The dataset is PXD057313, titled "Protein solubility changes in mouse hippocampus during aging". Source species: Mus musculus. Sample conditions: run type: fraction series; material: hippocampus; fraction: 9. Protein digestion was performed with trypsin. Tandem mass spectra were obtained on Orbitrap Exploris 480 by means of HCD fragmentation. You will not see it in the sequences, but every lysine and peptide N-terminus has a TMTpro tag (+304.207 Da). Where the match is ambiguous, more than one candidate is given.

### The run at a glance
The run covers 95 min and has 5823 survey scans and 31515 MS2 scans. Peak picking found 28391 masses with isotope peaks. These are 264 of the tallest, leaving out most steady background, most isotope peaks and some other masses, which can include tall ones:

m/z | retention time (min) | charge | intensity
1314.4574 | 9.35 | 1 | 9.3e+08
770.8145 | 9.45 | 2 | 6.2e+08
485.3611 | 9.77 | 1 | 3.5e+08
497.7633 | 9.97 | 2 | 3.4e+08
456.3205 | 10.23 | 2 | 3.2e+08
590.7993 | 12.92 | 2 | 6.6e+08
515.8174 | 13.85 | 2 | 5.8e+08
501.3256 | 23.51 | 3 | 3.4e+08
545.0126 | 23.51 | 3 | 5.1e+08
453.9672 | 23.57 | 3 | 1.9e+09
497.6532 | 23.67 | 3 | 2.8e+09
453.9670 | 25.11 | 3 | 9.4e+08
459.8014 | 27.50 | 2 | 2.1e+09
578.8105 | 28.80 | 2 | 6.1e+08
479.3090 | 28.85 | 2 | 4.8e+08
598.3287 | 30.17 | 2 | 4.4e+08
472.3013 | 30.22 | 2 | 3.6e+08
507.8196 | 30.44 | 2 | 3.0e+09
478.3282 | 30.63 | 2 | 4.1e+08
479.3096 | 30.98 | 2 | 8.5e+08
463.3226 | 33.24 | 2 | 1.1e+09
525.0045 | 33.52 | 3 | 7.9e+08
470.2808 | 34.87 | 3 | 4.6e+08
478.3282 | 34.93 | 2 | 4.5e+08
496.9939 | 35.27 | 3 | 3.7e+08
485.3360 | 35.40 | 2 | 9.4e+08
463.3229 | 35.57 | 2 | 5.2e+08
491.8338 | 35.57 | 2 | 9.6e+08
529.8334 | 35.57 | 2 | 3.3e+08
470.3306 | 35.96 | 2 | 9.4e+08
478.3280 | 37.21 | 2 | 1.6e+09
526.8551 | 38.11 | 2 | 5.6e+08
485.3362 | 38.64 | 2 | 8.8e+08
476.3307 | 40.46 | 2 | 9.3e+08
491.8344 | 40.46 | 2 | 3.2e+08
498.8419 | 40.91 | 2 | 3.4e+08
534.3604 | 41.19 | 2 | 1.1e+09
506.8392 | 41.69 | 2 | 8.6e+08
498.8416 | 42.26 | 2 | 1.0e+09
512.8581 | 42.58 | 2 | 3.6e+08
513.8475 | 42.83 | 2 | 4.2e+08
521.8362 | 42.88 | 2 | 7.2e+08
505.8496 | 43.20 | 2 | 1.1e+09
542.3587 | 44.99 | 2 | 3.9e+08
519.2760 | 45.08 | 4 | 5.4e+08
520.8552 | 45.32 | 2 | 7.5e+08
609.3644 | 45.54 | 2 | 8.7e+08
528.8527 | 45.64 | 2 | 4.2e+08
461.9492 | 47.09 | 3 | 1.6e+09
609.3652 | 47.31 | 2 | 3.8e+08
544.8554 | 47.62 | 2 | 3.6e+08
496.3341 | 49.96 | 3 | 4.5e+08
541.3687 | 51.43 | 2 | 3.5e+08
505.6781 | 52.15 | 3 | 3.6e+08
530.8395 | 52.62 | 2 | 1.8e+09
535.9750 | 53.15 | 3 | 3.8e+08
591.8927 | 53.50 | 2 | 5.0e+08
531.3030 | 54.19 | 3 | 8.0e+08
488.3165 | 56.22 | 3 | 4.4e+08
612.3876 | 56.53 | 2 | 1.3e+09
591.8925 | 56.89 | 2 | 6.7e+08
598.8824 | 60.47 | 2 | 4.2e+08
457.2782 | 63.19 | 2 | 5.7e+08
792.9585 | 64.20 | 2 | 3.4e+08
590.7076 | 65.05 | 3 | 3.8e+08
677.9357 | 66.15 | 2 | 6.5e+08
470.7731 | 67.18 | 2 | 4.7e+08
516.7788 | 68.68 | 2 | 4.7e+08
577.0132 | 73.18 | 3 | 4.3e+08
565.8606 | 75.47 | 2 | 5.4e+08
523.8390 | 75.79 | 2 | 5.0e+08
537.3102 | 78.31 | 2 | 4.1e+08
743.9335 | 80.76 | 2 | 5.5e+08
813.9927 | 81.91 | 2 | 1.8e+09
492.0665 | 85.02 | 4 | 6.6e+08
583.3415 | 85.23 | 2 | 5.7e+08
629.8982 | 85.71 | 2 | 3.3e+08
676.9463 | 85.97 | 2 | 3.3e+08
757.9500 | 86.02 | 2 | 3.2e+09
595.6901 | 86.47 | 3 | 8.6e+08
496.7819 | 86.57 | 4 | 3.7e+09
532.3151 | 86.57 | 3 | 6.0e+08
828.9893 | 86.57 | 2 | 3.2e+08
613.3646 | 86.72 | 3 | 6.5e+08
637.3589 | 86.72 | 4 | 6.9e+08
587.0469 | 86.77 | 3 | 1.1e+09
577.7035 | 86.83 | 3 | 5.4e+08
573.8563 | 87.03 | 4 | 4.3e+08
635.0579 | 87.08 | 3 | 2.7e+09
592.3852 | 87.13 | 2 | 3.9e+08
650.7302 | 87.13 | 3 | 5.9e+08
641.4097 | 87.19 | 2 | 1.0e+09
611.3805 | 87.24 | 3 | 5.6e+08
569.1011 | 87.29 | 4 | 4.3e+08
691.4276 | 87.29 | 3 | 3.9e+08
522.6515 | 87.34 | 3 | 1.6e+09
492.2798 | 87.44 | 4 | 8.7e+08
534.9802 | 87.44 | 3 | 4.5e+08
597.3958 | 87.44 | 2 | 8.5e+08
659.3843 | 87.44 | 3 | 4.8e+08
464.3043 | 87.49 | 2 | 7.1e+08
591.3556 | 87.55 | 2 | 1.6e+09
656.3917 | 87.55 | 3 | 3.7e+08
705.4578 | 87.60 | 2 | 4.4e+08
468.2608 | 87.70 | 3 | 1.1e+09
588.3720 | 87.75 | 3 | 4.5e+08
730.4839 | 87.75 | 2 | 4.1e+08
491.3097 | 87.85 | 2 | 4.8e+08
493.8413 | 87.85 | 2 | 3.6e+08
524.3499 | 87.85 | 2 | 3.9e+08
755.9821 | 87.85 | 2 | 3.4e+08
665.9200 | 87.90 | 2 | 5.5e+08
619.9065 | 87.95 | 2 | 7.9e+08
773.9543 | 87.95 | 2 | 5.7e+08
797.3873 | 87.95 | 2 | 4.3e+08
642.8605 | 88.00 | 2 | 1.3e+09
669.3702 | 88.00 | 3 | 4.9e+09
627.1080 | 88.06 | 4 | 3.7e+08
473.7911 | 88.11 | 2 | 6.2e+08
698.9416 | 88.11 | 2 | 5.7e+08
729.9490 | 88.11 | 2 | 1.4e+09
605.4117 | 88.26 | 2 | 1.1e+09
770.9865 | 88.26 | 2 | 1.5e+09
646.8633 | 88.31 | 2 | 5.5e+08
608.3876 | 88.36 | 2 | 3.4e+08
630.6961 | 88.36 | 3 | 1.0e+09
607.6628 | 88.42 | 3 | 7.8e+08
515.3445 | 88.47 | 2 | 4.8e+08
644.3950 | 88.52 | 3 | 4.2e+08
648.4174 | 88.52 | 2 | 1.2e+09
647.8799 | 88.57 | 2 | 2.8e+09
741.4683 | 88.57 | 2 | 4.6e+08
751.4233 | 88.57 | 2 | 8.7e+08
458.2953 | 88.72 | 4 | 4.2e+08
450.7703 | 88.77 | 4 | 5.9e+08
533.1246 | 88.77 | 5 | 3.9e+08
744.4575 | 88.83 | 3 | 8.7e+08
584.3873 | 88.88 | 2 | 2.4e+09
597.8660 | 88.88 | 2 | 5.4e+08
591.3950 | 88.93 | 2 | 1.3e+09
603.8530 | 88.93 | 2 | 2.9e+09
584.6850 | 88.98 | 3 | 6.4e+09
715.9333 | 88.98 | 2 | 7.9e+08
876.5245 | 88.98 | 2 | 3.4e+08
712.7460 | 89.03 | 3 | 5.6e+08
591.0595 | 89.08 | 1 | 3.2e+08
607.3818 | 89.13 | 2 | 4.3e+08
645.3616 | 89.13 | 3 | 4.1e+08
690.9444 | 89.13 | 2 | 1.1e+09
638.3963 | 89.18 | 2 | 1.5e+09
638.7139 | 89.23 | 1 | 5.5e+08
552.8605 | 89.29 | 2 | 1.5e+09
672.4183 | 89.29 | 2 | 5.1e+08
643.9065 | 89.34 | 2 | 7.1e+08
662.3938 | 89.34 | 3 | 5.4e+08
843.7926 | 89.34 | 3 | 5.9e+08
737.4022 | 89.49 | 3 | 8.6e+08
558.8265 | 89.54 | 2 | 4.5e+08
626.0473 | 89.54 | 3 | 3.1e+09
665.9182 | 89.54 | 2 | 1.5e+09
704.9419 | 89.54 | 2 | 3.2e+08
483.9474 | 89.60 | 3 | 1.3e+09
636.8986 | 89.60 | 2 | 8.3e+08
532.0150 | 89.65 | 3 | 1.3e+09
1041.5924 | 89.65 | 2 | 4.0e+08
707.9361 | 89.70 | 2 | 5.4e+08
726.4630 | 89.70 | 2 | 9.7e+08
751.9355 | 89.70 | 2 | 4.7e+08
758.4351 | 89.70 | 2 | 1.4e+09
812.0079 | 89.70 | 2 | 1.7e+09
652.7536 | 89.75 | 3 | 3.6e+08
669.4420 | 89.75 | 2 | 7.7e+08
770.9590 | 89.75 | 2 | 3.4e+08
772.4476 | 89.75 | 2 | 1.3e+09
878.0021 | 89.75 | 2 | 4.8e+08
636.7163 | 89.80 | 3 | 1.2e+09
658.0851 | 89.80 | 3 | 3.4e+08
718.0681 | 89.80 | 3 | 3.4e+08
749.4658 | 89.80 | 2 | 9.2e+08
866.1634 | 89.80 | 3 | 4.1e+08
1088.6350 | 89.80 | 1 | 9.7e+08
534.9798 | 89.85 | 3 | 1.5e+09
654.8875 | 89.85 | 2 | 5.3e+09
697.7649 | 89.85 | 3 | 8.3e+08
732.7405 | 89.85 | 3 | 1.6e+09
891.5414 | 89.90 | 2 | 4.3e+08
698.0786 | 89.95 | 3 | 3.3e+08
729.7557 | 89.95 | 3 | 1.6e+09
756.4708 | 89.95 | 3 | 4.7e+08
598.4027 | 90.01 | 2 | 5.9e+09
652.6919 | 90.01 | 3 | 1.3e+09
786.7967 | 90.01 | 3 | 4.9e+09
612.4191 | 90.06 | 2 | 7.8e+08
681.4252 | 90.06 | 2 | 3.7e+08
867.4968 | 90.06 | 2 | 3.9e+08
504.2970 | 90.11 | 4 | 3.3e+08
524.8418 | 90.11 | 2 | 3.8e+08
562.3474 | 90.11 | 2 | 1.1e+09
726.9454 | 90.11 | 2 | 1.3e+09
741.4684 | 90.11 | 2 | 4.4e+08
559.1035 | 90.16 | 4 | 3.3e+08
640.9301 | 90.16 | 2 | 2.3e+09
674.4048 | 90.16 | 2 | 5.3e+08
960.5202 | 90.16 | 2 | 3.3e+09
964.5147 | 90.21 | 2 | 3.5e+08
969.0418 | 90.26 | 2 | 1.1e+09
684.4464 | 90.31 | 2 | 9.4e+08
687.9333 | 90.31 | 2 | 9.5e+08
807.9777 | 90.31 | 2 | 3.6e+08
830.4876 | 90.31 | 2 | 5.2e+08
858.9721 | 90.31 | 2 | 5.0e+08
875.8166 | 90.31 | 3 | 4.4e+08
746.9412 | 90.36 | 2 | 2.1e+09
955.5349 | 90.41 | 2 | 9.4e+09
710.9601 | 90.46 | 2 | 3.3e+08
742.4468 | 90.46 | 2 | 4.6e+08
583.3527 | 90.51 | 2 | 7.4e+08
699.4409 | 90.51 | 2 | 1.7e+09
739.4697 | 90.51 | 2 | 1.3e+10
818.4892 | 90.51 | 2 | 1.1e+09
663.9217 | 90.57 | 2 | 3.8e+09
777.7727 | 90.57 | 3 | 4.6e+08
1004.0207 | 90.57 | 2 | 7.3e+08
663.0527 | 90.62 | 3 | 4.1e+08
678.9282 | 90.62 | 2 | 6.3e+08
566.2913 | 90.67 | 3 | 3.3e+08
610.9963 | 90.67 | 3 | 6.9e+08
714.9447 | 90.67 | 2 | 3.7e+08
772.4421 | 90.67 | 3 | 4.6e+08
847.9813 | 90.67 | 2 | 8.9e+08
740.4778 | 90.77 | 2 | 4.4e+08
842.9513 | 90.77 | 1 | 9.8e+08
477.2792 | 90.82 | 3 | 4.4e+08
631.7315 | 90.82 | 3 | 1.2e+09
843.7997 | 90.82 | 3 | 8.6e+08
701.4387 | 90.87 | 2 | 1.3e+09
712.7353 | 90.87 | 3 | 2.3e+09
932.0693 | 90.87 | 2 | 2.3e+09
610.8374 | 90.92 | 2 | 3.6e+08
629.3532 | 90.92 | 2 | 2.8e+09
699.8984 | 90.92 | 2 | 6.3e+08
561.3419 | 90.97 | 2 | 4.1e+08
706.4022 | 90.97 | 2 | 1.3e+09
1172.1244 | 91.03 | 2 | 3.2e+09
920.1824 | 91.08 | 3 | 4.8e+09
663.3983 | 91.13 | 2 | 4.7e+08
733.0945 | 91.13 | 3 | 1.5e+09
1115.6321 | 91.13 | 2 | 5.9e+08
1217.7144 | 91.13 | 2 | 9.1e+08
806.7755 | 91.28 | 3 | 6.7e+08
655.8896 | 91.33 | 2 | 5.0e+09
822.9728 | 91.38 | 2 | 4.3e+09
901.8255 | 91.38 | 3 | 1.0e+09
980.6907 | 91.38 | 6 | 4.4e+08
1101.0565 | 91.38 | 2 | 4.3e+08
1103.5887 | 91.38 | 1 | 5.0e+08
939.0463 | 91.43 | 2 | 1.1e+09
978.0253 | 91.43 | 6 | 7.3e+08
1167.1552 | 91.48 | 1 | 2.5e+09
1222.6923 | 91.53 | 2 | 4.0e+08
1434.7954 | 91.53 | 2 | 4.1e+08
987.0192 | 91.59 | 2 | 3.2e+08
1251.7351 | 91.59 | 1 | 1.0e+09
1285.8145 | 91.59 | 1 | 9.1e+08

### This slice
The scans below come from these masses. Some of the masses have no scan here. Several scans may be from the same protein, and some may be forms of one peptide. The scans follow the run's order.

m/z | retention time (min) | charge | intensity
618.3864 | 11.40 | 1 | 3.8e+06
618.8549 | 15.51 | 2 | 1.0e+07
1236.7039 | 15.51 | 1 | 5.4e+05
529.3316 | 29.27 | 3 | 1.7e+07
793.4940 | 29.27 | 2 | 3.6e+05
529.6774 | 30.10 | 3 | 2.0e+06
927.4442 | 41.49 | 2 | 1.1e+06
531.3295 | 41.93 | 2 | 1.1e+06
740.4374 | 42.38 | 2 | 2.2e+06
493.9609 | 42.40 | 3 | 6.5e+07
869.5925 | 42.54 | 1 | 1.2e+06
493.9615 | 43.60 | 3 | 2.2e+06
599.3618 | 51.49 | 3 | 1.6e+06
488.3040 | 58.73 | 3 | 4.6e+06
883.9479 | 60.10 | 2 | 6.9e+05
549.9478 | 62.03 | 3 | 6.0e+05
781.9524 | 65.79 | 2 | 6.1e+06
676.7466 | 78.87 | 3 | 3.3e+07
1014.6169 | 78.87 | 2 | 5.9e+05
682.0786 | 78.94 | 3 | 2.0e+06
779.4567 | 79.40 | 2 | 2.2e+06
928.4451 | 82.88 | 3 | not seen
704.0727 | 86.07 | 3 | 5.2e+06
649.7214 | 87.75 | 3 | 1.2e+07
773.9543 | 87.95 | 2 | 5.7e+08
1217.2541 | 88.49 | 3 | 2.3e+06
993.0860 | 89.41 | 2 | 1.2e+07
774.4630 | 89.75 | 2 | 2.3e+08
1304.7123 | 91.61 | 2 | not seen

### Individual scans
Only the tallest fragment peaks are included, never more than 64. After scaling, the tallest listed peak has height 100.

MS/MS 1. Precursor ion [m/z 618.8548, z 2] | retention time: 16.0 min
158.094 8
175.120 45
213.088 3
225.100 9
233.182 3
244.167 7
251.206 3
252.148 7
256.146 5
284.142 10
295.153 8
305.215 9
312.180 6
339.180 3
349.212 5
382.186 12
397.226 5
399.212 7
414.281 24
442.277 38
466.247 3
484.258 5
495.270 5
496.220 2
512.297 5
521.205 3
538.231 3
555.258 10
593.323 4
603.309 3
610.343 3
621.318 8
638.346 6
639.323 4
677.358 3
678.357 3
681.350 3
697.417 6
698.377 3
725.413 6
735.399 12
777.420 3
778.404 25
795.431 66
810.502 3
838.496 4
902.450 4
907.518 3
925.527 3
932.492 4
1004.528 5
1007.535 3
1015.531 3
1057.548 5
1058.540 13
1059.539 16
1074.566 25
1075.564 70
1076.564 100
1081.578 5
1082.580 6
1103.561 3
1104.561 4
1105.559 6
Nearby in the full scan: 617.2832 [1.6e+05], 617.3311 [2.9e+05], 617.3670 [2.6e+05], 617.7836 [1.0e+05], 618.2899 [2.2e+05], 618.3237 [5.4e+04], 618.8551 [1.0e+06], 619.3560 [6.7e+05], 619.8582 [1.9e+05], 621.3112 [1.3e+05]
Shortlist: {"HPWISHR": "99%"}
Labelled peaks:
mz,ion
175.120,y1
312.180,y2
399.212,y3
512.297,y4
698.377,y5
795.431,y6
442.277,b1
725.413,b3
838.496,b4
925.527,b5
158.094,y1-NH3
295.153,y2-NH3
382.186,y3-NH3
495.270,y4-NH3
681.350,y5-NH3
777.420,y6-H2O
778.404,y6-NH3
907.518,b5-H2O
414.281,a1
697.417,a3
810.502,a4
610.343,parent-NH3++
225.100,int(SH)
256.146,int(PW-CO)
284.142,int(PW)
397.226,int(PWI)
484.258,int(PWIS)
621.318,int(PWISH)
305.215,intact tag

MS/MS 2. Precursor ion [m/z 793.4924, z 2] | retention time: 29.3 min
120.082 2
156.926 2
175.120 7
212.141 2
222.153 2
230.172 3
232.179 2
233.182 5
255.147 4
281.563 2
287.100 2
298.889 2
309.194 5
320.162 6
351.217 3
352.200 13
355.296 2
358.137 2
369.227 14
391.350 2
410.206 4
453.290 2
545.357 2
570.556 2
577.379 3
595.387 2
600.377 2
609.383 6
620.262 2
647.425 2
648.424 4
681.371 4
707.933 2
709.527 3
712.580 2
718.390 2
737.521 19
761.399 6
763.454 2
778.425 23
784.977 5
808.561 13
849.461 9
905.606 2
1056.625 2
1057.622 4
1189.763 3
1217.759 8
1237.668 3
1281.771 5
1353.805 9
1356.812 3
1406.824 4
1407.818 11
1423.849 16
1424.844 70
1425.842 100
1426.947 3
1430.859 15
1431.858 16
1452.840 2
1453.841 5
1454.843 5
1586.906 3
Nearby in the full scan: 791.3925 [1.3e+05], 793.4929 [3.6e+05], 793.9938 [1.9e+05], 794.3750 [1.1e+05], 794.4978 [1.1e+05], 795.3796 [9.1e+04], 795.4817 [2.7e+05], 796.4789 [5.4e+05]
Shortlist: {"KAPPSQPPR": "99%"}
Labelled peaks:
mz,ion
175.120,y1
369.227,y3
681.371,y6
778.425,y7
849.461,y8
737.521,b1
808.561,b2
905.606,b3
545.357,b5++
1217.759,b6
609.383,b6++
255.147,y2-NH3
351.217,y3-H2O
352.200,y3-NH3
761.399,y7-NH3
600.377,b6-H2O++
709.527,a1
1189.763,a6
784.977,parent-NH3++
410.206,int(PPSQ)

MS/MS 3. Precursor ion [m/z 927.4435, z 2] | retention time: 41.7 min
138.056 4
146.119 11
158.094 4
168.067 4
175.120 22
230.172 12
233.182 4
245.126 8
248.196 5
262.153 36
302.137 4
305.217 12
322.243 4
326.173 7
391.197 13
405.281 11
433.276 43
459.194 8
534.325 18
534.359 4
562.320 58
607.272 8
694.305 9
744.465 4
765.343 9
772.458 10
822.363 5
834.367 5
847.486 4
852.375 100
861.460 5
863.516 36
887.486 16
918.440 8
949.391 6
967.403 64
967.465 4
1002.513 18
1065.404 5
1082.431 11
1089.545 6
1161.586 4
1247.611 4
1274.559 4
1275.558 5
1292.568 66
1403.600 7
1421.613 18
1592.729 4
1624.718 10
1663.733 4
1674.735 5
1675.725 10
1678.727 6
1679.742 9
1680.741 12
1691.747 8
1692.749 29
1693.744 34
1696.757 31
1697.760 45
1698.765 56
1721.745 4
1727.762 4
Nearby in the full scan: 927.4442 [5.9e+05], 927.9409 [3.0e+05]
Shortlist: {"QEPLDDSASSEESR": "99%"}
Labelled peaks:
mz,ion
175.120,y1
262.153,y2
391.197,y3
607.272,y5
694.305,y6
765.343,y7
852.375,y8
967.403,y9
1082.431,y10
1292.568,y12
1421.613,y13
433.276,b1
562.320,b2
772.458,b4
887.486,b5
1002.513,b6
1089.545,b7
1247.611,b9
1592.729,b12
158.094,y1-NH3
245.126,y2-NH3
834.367,y8-H2O
949.391,y9-H2O
1065.404,y10-NH3
1274.559,y12-H2O
1403.600,y13-H2O
405.281,a1
534.325,a2
744.465,a4
918.440,parent-H2O++
326.173,int(PLD)
305.217,intact tag
1275.558,y12-H2O isotope

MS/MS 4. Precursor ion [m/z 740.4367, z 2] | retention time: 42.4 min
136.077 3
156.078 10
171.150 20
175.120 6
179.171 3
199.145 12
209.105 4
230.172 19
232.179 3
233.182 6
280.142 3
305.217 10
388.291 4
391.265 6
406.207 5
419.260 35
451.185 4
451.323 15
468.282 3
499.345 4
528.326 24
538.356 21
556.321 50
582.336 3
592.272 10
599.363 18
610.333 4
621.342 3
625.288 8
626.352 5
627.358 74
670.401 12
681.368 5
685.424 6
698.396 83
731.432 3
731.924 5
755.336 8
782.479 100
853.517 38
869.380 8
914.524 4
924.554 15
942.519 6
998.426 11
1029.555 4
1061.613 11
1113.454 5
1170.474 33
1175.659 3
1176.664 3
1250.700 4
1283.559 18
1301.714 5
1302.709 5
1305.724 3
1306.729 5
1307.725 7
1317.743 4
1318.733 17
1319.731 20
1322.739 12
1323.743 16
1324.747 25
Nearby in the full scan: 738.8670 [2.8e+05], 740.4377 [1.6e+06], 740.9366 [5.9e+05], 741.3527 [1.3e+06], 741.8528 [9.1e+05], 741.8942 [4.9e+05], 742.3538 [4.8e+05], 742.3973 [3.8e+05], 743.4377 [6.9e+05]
Shortlist: {"NHAAPFSK": "99%"}
Labelled peaks:
mz,ion
451.323,y1
538.356,y2
685.424,y3
782.479,y4
853.517,y5
924.554,y6
1061.613,y7
419.260,b1
556.321,b2
627.358,b3
698.396,b4
942.519,b6
1029.555,b7
610.333,b3-NH3
681.368,b4-NH3
391.265,a1
528.326,a2
599.363,a3
670.401,a4
914.524,a6
731.432,parent-H2O++
731.924,parent-NH3++
209.105,int(HA)
280.142,int(HAA)
305.217,intact tag

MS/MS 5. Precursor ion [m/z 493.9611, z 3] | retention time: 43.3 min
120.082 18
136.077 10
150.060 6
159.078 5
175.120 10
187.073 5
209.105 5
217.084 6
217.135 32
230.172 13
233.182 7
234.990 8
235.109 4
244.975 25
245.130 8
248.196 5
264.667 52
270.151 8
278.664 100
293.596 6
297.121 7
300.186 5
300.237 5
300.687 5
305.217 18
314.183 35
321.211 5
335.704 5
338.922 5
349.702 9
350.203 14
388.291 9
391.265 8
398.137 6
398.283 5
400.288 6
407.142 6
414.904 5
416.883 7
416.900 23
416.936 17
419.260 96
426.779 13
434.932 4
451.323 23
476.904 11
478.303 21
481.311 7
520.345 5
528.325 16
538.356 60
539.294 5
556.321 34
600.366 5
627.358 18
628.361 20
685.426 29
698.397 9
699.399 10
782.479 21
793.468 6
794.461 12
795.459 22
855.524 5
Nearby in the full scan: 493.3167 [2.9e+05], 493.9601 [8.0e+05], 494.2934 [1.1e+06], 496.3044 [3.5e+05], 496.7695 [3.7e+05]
Same neutral mass as scan 4, in a different charge state. The peaks in common include scan 4's b1, b2, b3, b4, y1, y2, y3 and y4.
Shortlist: {"NHAAPFSK": "99%"}
Labelled peaks:
mz,ion
451.323,y1
538.356,y2
685.426,y3
782.479,y4
419.260,b1
556.321,b2
278.664,b2++
627.358,b3
314.183,b3++
698.397,b4
349.702,b4++
520.345,y2-H2O
539.294,b2-NH3
270.151,b2-NH3++
391.265,a1
528.325,a2
209.105,int(HA)
217.135,int(PF-CO)
235.109,int(FS)
245.130,int(PF)
120.082,immonium F
305.217,intact tag

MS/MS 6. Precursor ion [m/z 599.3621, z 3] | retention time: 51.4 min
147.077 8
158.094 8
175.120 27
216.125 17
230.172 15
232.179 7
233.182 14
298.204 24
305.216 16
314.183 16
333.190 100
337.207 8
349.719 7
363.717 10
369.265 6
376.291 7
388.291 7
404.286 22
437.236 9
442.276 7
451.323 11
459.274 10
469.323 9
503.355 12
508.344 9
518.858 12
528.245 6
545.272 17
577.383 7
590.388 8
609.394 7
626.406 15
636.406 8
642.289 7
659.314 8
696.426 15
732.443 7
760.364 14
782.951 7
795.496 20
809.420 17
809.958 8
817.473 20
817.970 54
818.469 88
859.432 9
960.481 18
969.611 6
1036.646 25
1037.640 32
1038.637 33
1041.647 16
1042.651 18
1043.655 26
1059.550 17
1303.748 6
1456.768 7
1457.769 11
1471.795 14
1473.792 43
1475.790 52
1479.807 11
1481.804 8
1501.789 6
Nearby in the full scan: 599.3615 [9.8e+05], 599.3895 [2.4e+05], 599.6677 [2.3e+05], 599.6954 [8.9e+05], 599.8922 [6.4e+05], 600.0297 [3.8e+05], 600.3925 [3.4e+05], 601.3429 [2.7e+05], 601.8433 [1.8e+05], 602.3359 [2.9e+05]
Shortlist: {"KVTVTNPDTGR": "99%"}
Labelled peaks:
mz,ion
175.120,y1
333.190,y3
545.272,y5
659.314,y6
760.364,y7
859.432,y8
960.481,y9
1059.550,y10
369.265,b1++
469.323,b3++
518.858,b4++
626.406,b6++
732.443,b8++
158.094,y1-NH3
528.245,y5-NH3
642.289,y6-NH3
305.216,intact tag

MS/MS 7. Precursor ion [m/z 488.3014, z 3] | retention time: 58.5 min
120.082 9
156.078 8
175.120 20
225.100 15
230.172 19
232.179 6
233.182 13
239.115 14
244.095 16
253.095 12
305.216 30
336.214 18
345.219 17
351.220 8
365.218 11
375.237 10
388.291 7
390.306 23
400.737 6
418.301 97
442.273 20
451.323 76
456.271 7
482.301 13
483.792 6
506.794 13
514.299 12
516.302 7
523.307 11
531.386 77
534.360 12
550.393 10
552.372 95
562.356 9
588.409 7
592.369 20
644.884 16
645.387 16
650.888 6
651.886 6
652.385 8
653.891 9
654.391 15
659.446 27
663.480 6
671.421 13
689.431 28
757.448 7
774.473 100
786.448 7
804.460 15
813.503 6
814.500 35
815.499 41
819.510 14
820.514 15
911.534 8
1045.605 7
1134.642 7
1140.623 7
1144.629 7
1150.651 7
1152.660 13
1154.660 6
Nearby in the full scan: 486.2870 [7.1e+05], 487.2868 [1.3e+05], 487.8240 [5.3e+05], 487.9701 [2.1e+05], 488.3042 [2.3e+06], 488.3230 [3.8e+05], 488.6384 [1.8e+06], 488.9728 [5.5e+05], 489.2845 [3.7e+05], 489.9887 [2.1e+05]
Shortlist: {"LLQDHTK": "90%"}
Labelled peaks:
mz,ion
451.323,y1
552.372,y2
689.431,y3
345.219,y3++
804.460,y4
1045.605,y6
523.307,y6++
418.301,b1
531.386,b2
659.446,b3
774.473,b4
911.534,b5
456.271,b5++
506.794,b6++
534.360,y2-H2O
671.421,y3-H2O
336.214,y3-H2O++
786.448,y4-H2O
514.299,y6-H2O++
757.448,b4-NH3
390.306,a1
482.301,parent-H2O+++
225.100,int(DH-CO)
239.115,int(HT)
244.095,int(QD)
253.095,int(DH)
305.216,intact tag

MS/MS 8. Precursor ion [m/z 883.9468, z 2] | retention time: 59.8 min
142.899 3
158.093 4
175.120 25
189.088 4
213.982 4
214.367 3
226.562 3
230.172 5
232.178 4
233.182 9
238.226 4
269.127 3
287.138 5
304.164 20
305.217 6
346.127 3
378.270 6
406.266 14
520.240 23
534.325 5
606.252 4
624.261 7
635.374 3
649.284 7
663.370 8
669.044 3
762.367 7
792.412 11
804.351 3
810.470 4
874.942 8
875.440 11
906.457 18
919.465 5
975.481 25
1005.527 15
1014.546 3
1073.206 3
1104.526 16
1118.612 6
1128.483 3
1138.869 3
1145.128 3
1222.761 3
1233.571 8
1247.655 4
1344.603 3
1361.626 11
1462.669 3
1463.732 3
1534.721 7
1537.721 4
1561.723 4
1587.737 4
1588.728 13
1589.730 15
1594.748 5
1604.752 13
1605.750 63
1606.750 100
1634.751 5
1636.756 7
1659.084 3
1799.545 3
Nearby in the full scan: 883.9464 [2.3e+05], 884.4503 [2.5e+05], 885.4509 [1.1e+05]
Shortlist: {"TQEEGGVLESEER": "99%"}
Labelled peaks:
mz,ion
175.120,y1
304.164,y2
520.240,y4
649.284,y5
762.367,y6
975.481,y9
1104.526,y10
1233.571,y11
1361.626,y12
406.266,b1
534.325,b2
663.370,b3
792.412,b4
906.457,b6
1005.527,b7
1118.612,b8
1247.655,b9
1463.732,b11
158.093,y1-NH3
287.138,y2-NH3
1344.603,y12-NH3
378.270,a1
635.374,a3
874.942,parent-H2O++
875.440,parent-NH3++
346.127,int(ESE)
305.217,intact tag

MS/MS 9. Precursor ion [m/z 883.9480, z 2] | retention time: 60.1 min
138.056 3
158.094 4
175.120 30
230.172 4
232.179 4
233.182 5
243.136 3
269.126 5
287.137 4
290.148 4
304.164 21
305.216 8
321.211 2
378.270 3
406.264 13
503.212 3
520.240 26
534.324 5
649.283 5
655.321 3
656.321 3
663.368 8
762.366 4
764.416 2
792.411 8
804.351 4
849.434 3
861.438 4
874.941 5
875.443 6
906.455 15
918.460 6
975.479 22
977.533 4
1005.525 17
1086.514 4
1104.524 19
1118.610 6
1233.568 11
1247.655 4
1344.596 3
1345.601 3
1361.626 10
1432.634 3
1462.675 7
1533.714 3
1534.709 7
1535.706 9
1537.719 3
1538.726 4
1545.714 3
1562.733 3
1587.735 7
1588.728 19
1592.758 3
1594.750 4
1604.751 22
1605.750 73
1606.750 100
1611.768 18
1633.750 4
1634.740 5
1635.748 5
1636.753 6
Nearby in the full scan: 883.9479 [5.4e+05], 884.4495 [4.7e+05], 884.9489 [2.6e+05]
Same precursor as scan 8 and at about the same time. The peaks in common include that scan's y2, y4, y5, y6, y9, y10, y11 and y12.
Shortlist: {"TQEEGGVLESEER": "99%"}
Labelled peaks:
mz,ion
175.120,y1
304.164,y2
520.240,y4
649.283,y5
762.366,y6
861.438,y7
918.460,y8
975.479,y9
1104.524,y10
1233.568,y11
1361.626,y12
406.264,b1
534.324,b2
663.368,b3
792.411,b4
849.434,b5
906.455,b6
1005.525,b7
1118.610,b8
1247.655,b9
158.094,y1-NH3
287.137,y2-NH3
503.212,y4-NH3
1086.514,y10-H2O
1344.596,y12-NH3
378.270,a1
764.416,a4
977.533,a7
874.941,parent-H2O++
243.136,int(LE)
305.216,intact tag
875.443,parent-H2O++ isotope
1345.601,y12-NH3 isotope

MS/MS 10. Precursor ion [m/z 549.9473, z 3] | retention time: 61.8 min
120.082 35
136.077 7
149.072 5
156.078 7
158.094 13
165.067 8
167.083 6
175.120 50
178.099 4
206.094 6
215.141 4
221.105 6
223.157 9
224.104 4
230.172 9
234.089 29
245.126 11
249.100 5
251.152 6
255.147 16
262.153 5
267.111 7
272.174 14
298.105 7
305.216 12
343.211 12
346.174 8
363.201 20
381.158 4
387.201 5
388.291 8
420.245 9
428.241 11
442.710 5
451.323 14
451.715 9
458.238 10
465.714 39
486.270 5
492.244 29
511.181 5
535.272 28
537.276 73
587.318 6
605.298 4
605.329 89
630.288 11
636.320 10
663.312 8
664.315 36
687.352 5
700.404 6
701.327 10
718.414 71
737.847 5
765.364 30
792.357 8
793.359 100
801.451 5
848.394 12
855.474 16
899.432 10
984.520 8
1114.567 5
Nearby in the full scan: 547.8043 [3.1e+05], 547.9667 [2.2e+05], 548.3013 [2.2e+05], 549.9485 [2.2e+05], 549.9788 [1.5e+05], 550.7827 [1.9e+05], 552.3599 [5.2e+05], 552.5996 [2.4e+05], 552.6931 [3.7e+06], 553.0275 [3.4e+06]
Shortlist: {"DDEEHLLETSR": "99%"}
Labelled peaks:
mz,ion
175.120,y1
262.153,y2
363.201,y3
492.244,y4
605.329,y5
718.414,y6
855.474,y7
428.241,y7++
984.520,y8
420.245,b1
535.272,b2
664.315,b3
793.359,b4
465.714,b5++
158.094,y1-NH3
245.126,y2-NH3
346.174,y3-NH3
587.318,y5-H2O
700.404,y6-H2O
636.320,a3
765.364,a4
223.157,int(HL-CO)
249.100,int(EH-H2O)
251.152,int(HL)
267.111,int(EH)
511.181,int(DEEH)
305.216,intact tag

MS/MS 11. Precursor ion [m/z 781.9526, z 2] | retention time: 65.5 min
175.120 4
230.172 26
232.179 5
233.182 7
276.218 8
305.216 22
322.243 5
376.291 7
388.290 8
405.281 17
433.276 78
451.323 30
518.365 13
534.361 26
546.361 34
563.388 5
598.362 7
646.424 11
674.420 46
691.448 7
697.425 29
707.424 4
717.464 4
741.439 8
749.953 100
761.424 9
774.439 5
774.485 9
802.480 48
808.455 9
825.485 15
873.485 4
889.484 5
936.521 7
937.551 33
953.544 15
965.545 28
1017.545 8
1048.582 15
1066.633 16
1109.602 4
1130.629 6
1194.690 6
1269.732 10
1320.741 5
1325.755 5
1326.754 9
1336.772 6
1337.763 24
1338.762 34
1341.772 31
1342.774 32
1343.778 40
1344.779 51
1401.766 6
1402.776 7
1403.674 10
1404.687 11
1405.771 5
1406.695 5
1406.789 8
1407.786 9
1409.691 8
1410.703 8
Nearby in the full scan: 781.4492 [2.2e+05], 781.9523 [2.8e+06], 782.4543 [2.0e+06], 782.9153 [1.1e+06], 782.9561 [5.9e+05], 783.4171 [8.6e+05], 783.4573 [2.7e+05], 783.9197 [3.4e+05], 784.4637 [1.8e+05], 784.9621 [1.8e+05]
Shortlist: {"QIQQYM(+15.99)K": "99%"}
Labelled peaks:
mz,ion
451.323,y1
598.362,y2
761.424,y3
889.484,y4
1017.545,y5
1130.629,y6
433.276,b1
546.361,b2
674.420,b3
802.480,b4
965.545,b5
534.361,y2-CH4SO
697.425,y3-CH4SO
825.485,y4-CH4SO
953.544,y5-CH4SO
1066.633,y6-CH4SO
1048.582,b6-CH4SO
405.281,a1
518.365,a2
646.424,a3
774.485,a4
937.551,a5
749.953,parent-CH4SO++
305.216,intact tag

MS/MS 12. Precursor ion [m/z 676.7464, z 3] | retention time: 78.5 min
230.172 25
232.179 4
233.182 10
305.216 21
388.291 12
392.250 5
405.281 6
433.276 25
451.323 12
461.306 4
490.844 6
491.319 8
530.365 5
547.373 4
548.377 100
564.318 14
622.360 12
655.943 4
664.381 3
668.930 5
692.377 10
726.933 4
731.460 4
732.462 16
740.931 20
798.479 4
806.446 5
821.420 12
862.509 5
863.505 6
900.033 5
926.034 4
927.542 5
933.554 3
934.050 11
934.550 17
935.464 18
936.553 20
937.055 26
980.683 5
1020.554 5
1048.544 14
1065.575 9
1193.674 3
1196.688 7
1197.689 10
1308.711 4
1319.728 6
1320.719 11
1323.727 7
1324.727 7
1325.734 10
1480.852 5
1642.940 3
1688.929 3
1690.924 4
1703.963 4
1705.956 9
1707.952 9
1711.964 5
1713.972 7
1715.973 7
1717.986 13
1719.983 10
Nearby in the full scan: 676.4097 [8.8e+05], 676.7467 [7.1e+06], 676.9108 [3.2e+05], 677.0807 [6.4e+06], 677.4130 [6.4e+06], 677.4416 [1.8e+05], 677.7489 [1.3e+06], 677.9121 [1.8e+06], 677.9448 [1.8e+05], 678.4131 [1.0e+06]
Shortlist: {"QMQENLKPK": "99%"}
Labelled peaks:
mz,ion
451.323,y1
548.377,y2
980.683,y3
490.844,y3++
668.930,y6++
798.479,y8++
433.276,b1
564.318,b2
692.377,b3
821.420,b4
935.464,b5
1048.544,b6
1480.852,b7
740.931,b7++
530.365,y2-H2O
405.281,a1
664.381,a3
1020.554,a6
305.216,intact tag

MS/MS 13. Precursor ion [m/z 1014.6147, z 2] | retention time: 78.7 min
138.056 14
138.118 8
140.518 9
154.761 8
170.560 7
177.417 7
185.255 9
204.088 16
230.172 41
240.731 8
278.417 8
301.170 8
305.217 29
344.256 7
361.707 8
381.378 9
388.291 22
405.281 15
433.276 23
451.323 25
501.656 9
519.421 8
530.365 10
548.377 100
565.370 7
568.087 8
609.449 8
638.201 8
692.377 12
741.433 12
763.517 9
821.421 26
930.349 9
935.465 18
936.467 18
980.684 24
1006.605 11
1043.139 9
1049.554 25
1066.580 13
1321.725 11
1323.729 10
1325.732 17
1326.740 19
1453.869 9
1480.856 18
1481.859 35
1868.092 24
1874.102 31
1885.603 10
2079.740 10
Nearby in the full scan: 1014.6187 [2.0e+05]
The same neutral mass as scan 12, in a different charge state and at about the same time. Shared peaks include scan 12's b1, b3, b4, b5, b7, y1, y2 and y3.
Shortlist: {"QMQENLKPK": "99%"}
Labelled peaks:
mz,ion
451.323,y1
548.377,y2
980.684,y3
433.276,b1
692.377,b3
821.421,b4
935.465,b5
1480.856,b7
530.365,y2-H2O
405.281,a1
305.217,intact tag
936.467,b5 isotope

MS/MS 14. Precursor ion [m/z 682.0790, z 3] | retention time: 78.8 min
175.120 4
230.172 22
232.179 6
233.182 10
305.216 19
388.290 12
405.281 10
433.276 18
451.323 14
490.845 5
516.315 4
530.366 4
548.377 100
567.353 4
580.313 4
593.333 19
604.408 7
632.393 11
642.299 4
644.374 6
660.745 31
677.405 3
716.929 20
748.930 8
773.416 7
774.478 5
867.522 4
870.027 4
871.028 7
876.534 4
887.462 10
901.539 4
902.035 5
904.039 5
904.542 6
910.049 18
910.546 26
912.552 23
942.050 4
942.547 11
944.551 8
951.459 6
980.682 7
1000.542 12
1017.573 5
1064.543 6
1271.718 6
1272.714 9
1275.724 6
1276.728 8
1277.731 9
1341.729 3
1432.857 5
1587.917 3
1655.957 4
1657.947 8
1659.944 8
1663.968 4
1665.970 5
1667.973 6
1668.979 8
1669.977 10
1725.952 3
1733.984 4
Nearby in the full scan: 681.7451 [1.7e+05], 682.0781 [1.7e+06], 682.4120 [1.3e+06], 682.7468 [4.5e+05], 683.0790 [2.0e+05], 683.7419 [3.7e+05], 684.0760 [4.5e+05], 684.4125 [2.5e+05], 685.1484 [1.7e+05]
Relative to scan 12, this peptide measures about 16.00 Da heavier. Shared peaks include scan 12's b1, y1, y2, y3 and y3++. Moved by the same mass, divided by the ion's charge: scan 12's b2 to 580.313, b5 to 951.459, b6 to 1064.543, b7++ to 748.930.
Shortlist: {"QM(+15.99)QENLKPK": "99%"}
Labelled peaks:
mz,ion
451.323,y1
548.377,y2
980.682,y3
490.845,y3++
604.408,y5++
433.276,b1
580.313,b2
951.459,b5
1064.543,b6
748.930,b7++
530.366,y2-H2O
516.315,b2-CH4SO
644.374,b3-CH4SO
773.416,b4-CH4SO
887.462,b5-CH4SO
1000.542,b6-CH4SO
1432.857,b7-CH4SO
405.281,a1
660.745,parent-CH4SO+++
305.216,intact tag

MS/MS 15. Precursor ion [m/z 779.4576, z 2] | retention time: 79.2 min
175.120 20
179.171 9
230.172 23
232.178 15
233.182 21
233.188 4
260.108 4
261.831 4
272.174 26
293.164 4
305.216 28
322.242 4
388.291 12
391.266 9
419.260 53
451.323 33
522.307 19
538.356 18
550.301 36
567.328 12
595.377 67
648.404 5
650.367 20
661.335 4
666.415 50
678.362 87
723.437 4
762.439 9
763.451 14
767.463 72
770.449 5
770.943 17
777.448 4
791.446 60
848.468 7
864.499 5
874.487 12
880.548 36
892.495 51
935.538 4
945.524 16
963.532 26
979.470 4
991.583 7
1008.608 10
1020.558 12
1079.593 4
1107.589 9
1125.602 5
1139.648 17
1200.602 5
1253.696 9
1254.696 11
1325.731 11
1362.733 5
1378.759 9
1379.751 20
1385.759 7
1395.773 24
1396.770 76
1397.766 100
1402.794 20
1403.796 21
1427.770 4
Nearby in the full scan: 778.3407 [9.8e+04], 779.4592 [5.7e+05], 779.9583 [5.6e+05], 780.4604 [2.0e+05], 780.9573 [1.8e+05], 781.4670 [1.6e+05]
Shortlist: {"NMQLTAGSK": "99%"}
Labelled peaks:
mz,ion
451.323,y1
538.356,y2
595.377,y3
666.415,y4
767.463,y5
880.548,y6
1008.608,y7
1139.648,y8
419.260,b1
550.301,b2
678.362,b3
791.446,b4
892.495,b5
963.532,b6
1020.558,b7
1107.589,b8
648.404,y4-H2O
991.583,y7-NH3
661.335,b3-NH3
874.487,b5-H2O
945.524,b6-H2O
391.266,a1
522.307,a2
650.367,a3
763.451,a4
864.499,a5
935.538,a6
1079.593,a8
770.449,parent-H2O++
770.943,parent-NH3++
260.108,int(MQ)
305.216,intact tag

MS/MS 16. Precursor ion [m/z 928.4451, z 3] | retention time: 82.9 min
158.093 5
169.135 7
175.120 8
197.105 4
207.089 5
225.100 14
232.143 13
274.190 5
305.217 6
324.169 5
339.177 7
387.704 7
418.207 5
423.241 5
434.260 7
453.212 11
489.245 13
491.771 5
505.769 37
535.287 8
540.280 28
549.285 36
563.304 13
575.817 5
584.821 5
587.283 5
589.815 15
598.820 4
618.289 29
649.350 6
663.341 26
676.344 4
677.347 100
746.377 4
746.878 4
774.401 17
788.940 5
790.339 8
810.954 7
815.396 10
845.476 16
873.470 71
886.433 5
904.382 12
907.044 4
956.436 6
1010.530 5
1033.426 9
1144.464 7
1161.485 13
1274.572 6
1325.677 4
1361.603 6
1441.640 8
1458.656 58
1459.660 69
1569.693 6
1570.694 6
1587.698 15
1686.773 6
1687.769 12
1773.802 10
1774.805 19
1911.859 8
Shortlist: {"EENPVHSVEPSIQENGDEAGEGR": "99%"}
Labelled peaks:
mz,ion
175.120,y1
232.143,y2
418.207,y4
489.245,y5
618.289,y6
790.339,y8
904.382,y9
1033.426,y10
1161.485,y11
1274.572,y12
1361.603,y13
1458.656,y14
1587.698,y15
1686.773,y16
1773.802,y17
434.260,b1
563.304,b2
677.347,b3
774.401,b4
873.470,b5
1010.530,b6
505.769,b6++
549.285,b7++
598.820,b8++
1325.677,b9
663.341,b9++
158.093,y1-NH3
1144.464,y11-NH3
1441.640,y14-NH3
1569.693,y15-H2O
540.280,b7-H2O++
589.815,b8-H2O++
746.377,b11-H2O++
746.878,b11-NH3++
649.350,a3
845.476,a5
197.105,int(HS-CO)
207.089,int(HS-H2O)
225.100,int(HS)
324.169,int(VHS)
423.241,int(VHSV)
453.212,int(HSVE)
305.217,intact tag
1459.660,y14 isotope
1570.694,y15-H2O isotope
1687.769,y16 isotope
1774.805,y17 isotope

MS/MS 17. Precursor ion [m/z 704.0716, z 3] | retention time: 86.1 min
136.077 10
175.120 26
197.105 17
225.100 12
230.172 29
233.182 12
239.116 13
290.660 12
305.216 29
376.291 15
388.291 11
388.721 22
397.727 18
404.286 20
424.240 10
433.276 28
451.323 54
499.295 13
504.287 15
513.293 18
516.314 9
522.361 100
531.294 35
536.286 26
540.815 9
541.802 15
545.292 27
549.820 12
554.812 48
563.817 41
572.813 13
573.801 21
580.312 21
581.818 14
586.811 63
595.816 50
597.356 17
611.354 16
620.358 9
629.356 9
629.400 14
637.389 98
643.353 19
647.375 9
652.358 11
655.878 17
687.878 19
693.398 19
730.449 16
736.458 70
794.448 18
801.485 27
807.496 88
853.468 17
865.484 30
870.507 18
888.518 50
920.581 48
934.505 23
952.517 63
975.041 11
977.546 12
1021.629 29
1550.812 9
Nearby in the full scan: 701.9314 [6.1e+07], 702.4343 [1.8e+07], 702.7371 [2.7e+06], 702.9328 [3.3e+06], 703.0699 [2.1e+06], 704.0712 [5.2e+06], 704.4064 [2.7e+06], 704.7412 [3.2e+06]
Shortlist: {"QM(+15.99)LTASHTLAVDAK": "99%"}
Labelled peaks:
mz,ion
451.323,y1
522.361,y2
637.389,y3
736.458,y4
807.496,y5
920.581,y6
1021.629,y7
433.276,b1
580.312,b2
693.398,b3
794.448,b4
865.484,b5
952.517,b6
545.292,b7++
595.816,b8++
652.358,b9++
687.878,b10++
620.358,y3-NH3
516.314,b2-CH4SO
629.400,b3-CH4SO
730.449,b4-CH4SO
801.485,b5-CH4SO
888.518,b6-CH4SO
934.505,b6-H2O
536.286,b7-H2O++
586.811,b8-H2O++
643.353,b9-H2O++
197.105,int(SH-CO)
225.100,int(SH)
239.116,int(HT)
305.216,intact tag

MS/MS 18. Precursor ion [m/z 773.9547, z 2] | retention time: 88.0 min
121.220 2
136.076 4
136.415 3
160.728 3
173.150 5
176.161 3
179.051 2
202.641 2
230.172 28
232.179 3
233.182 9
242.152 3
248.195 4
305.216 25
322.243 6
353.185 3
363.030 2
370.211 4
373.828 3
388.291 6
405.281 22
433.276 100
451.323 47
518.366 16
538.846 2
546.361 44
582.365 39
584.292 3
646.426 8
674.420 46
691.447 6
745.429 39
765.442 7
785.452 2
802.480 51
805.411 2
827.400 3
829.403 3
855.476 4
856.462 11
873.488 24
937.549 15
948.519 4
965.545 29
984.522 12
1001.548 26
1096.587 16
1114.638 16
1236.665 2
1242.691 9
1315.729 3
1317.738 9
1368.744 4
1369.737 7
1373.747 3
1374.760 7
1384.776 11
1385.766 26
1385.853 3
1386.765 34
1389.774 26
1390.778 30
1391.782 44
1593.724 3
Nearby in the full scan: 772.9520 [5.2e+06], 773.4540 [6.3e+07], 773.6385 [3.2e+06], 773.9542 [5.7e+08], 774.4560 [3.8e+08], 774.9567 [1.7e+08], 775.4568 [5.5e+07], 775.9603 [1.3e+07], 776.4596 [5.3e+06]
Compared with scan 11, the neutral mass is about 16.00 Da lighter. The peaks in common include that scan's b1, b2, b3, b4, b5 and y1. Shifted by that mass: that scan's y2 to 582.365, y3 to 745.429, y4 to 873.488, y5 to 1001.548, y6 to 1114.638.
Shortlist: {"QIQQYMK": "99%"}
Labelled peaks:
mz,ion
451.323,y1
582.365,y2
745.429,y3
873.488,y4
1001.548,y5
1114.638,y6
433.276,b1
546.361,b2
674.420,b3
802.480,b4
965.545,b5
1096.587,b6
855.476,y4-H2O
856.462,y4-NH3
984.522,y5-NH3
785.452,b4-NH3
948.519,b5-NH3
405.281,a1
518.366,a2
646.426,a3
937.549,a5
765.442,parent-NH3++
242.152,int(IQ)
370.211,int(IQQ)
136.076,immonium Y
305.216,intact tag

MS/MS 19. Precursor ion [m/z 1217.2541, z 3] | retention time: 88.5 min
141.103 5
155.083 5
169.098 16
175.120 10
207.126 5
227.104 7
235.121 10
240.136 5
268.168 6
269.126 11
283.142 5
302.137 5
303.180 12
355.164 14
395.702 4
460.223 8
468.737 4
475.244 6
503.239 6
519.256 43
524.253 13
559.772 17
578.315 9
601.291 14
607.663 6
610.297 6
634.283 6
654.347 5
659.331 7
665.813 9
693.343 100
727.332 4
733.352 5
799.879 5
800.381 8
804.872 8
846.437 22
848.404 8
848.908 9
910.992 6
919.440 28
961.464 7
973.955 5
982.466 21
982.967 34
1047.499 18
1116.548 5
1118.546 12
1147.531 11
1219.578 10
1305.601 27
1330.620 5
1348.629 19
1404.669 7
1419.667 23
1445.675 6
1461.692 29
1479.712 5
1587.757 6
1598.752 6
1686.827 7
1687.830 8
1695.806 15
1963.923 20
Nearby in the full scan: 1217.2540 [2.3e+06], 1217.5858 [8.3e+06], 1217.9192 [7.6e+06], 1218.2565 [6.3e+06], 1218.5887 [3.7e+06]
Shortlist: {"GSEDPEQATEAPAVPGNPHGVSAGEDIVDSEQR": "99%"}
Labelled peaks:
mz,ion
175.120,y1
303.180,y2
519.256,y4
634.283,y5
733.352,y6
846.437,y7
961.464,y8
1147.531,y10
1305.601,y12
1404.669,y13
1461.692,y14
1598.752,y15
799.879,y15++
1695.806,y16
848.404,y16++
1963.923,y19
982.466,y19++
578.315,b3
693.343,b4
919.440,b6
1047.499,b7
1118.546,b8
1219.578,b9
1348.629,b10
1419.667,b11
1587.757,b13
1686.827,b14
973.955,y19-NH3++
1330.620,b10-H2O
141.103,int(AP-CO)
155.083,int(PG)
169.098,int(AP)
207.126,int(PH-CO)
227.104,int(PE)
235.121,int(PH)
240.136,int(APA)
268.168,int(PAV)
269.126,int(PGN)
302.137,int(ATE)
355.164,int(PEQ)
503.239,int(PGNPH)
800.381,y15++ isotope
848.908,y16++ isotope
982.967,y19++ isotope
1687.830,b14 isotope

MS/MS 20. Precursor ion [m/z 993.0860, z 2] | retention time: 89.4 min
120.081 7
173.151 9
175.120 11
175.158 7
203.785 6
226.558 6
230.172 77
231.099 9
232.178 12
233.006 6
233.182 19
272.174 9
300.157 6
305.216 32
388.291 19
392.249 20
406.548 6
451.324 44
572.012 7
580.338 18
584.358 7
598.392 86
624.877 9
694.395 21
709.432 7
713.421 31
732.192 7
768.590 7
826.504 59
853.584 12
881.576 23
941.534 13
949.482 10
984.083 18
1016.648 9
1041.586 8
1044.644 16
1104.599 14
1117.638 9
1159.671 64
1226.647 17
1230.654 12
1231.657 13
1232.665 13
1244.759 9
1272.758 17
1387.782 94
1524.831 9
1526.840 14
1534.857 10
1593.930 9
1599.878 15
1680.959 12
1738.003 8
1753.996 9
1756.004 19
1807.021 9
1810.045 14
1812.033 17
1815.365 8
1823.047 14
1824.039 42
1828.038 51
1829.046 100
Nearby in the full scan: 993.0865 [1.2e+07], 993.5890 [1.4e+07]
Shortlist: {"SGKYDLDFK": "99%"}
Labelled peaks:
mz,ion
451.324,y1
598.392,y2
713.421,y3
826.504,y4
941.534,y5
1104.599,y6
1593.930,y8
392.249,b1
881.576,b3
1044.644,b4
1159.671,b5
580.338,b5++
1272.758,b6
1387.782,b7
694.395,b7++
1534.857,b8
853.584,a3
1016.648,a4
1244.759,a6
984.083,parent-H2O++
120.081,immonium F
305.216,intact tag

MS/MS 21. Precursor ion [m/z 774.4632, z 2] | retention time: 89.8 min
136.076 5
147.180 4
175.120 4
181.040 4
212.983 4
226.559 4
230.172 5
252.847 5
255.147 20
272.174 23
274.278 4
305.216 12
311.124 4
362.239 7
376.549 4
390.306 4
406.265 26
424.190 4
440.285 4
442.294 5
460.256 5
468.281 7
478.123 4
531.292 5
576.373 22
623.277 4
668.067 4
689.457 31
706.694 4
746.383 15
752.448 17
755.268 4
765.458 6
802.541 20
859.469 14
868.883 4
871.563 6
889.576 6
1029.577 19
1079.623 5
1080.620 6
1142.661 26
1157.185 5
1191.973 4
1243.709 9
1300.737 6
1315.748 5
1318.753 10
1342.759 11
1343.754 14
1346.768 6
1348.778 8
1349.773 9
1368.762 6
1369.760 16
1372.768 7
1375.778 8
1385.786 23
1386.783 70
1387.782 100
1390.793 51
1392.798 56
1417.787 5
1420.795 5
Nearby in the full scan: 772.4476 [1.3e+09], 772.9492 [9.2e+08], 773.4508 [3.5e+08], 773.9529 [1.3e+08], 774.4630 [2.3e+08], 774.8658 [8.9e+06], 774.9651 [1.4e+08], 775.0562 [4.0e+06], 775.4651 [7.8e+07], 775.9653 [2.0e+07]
Shortlist: {"TLGIISQASTPR": "99%"}
Labelled peaks:
mz,ion
175.120,y1
272.174,y2
460.256,y4
531.292,y5
746.383,y7
859.469,y8
1029.577,y10
1142.661,y11
406.265,b1
576.373,b3
689.457,b4
802.541,b5
889.576,b6
255.147,y2-NH3
871.563,b6-H2O
765.458,parent-H2O++
305.216,intact tag

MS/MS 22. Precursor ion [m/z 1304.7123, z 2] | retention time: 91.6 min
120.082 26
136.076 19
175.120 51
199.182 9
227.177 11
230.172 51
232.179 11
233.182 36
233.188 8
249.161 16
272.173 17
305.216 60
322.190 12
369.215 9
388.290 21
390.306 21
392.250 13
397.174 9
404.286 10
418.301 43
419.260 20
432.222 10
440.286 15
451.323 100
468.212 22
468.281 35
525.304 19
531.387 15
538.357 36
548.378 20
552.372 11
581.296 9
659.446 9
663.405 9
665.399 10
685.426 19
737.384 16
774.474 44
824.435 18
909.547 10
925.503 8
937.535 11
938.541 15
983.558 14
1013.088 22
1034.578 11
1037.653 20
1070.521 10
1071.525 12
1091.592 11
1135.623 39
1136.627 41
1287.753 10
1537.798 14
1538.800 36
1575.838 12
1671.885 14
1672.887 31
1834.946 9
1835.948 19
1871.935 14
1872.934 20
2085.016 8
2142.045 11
Shortlist: {"LLQDYPPNLDTPLPYLEFR": "99%"}
Labelled peaks:
mz,ion
175.120,y1
322.190,y2
824.435,y6
1135.623,y9
1834.946,y15
418.301,b1
531.387,b2
659.446,b3
774.474,b4
937.535,b5
1671.885,b12
390.306,a1
909.547,a5
120.082,immonium F
136.076,immonium Y
305.216,intact tag
1136.627,y9 isotope
1835.948,y15 isotope

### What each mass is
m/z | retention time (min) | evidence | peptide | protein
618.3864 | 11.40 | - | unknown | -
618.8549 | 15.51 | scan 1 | HPWISHR | Camk2a
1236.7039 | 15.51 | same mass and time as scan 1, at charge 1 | HPWISHR | Camk2a
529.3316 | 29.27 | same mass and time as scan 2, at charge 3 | KAPPSQPPR | Cntn1
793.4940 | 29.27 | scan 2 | KAPPSQPPR | Cntn1
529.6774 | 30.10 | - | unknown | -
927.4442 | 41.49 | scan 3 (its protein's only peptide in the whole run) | QEPLDDSASSEESR | Asb6 (rests on one peptide)
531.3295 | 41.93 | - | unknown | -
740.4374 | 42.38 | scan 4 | NHAAPFSK | Hspa4 (or a close relative)
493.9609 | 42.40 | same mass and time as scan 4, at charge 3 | NHAAPFSK | Hspa4 (or a close relative)
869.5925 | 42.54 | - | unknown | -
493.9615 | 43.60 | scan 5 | NHAAPFSK | Hspa4 (or a close relative)
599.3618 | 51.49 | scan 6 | KVTVTNPDTGR | Cntn1
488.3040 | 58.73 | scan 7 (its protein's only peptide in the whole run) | LLQDHTK | Vwa8 (rests on one peptide)
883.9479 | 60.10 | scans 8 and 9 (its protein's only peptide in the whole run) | TQEEGGVLESEER | Gpatch2 (rests on one peptide)
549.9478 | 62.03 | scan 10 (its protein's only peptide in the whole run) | DDEEHLLETSR | Tdrp (rests on one peptide)
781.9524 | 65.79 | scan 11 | QIQQYM(+15.99)K | Hspa4
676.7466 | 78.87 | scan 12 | QMQENLKPK | Ptk2b
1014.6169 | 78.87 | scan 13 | QMQENLKPK | Ptk2b
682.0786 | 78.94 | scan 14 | QM(+15.99)QENLKPK | Ptk2b
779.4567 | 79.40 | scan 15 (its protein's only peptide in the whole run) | NMQLTAGSK | Bcas2 (rests on one peptide)
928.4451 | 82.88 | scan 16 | EENPVHSVEPSIQENGDEAGEGR | Hdlbp
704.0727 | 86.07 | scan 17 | QM(+15.99)LTASHTLAVDAK | Ptk2b
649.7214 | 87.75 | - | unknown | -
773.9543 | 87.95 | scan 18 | QIQQYMK | Hspa4
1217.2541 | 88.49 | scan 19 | GSEDPEQATEAPAVPGNPHGVSAGEDIVDSEQR | Bcas1
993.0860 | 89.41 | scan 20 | SGKYDLDFK | Eno1
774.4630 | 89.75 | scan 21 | TLGIISQASTPR | Dmtn
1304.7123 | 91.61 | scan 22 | LLQDYPPNLDTPLPYLEFR | Shank3

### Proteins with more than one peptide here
- Scans 2 and 6: 2 peptides of Contactin-1 (Cntn1, P12960). These scans cover residues 758-768 and 904-912 of its 1020 residues.
- Scans 4, 5, 11 and 18: 2 peptides of Heat shock 70 kDa protein 4 (Hspa4, Q61316). These scans cover residues 423-430 and 706-712 of its 841 residues. 1 of the peptides could also come from a close relative.
- Scans 12, 13, 14 and 17: 2 peptides of Protein-tyrosine kinase 2-beta (Ptk2b, Q9QVP9). These scans cover residues 217-225 and 975-988 of its 1009 residues.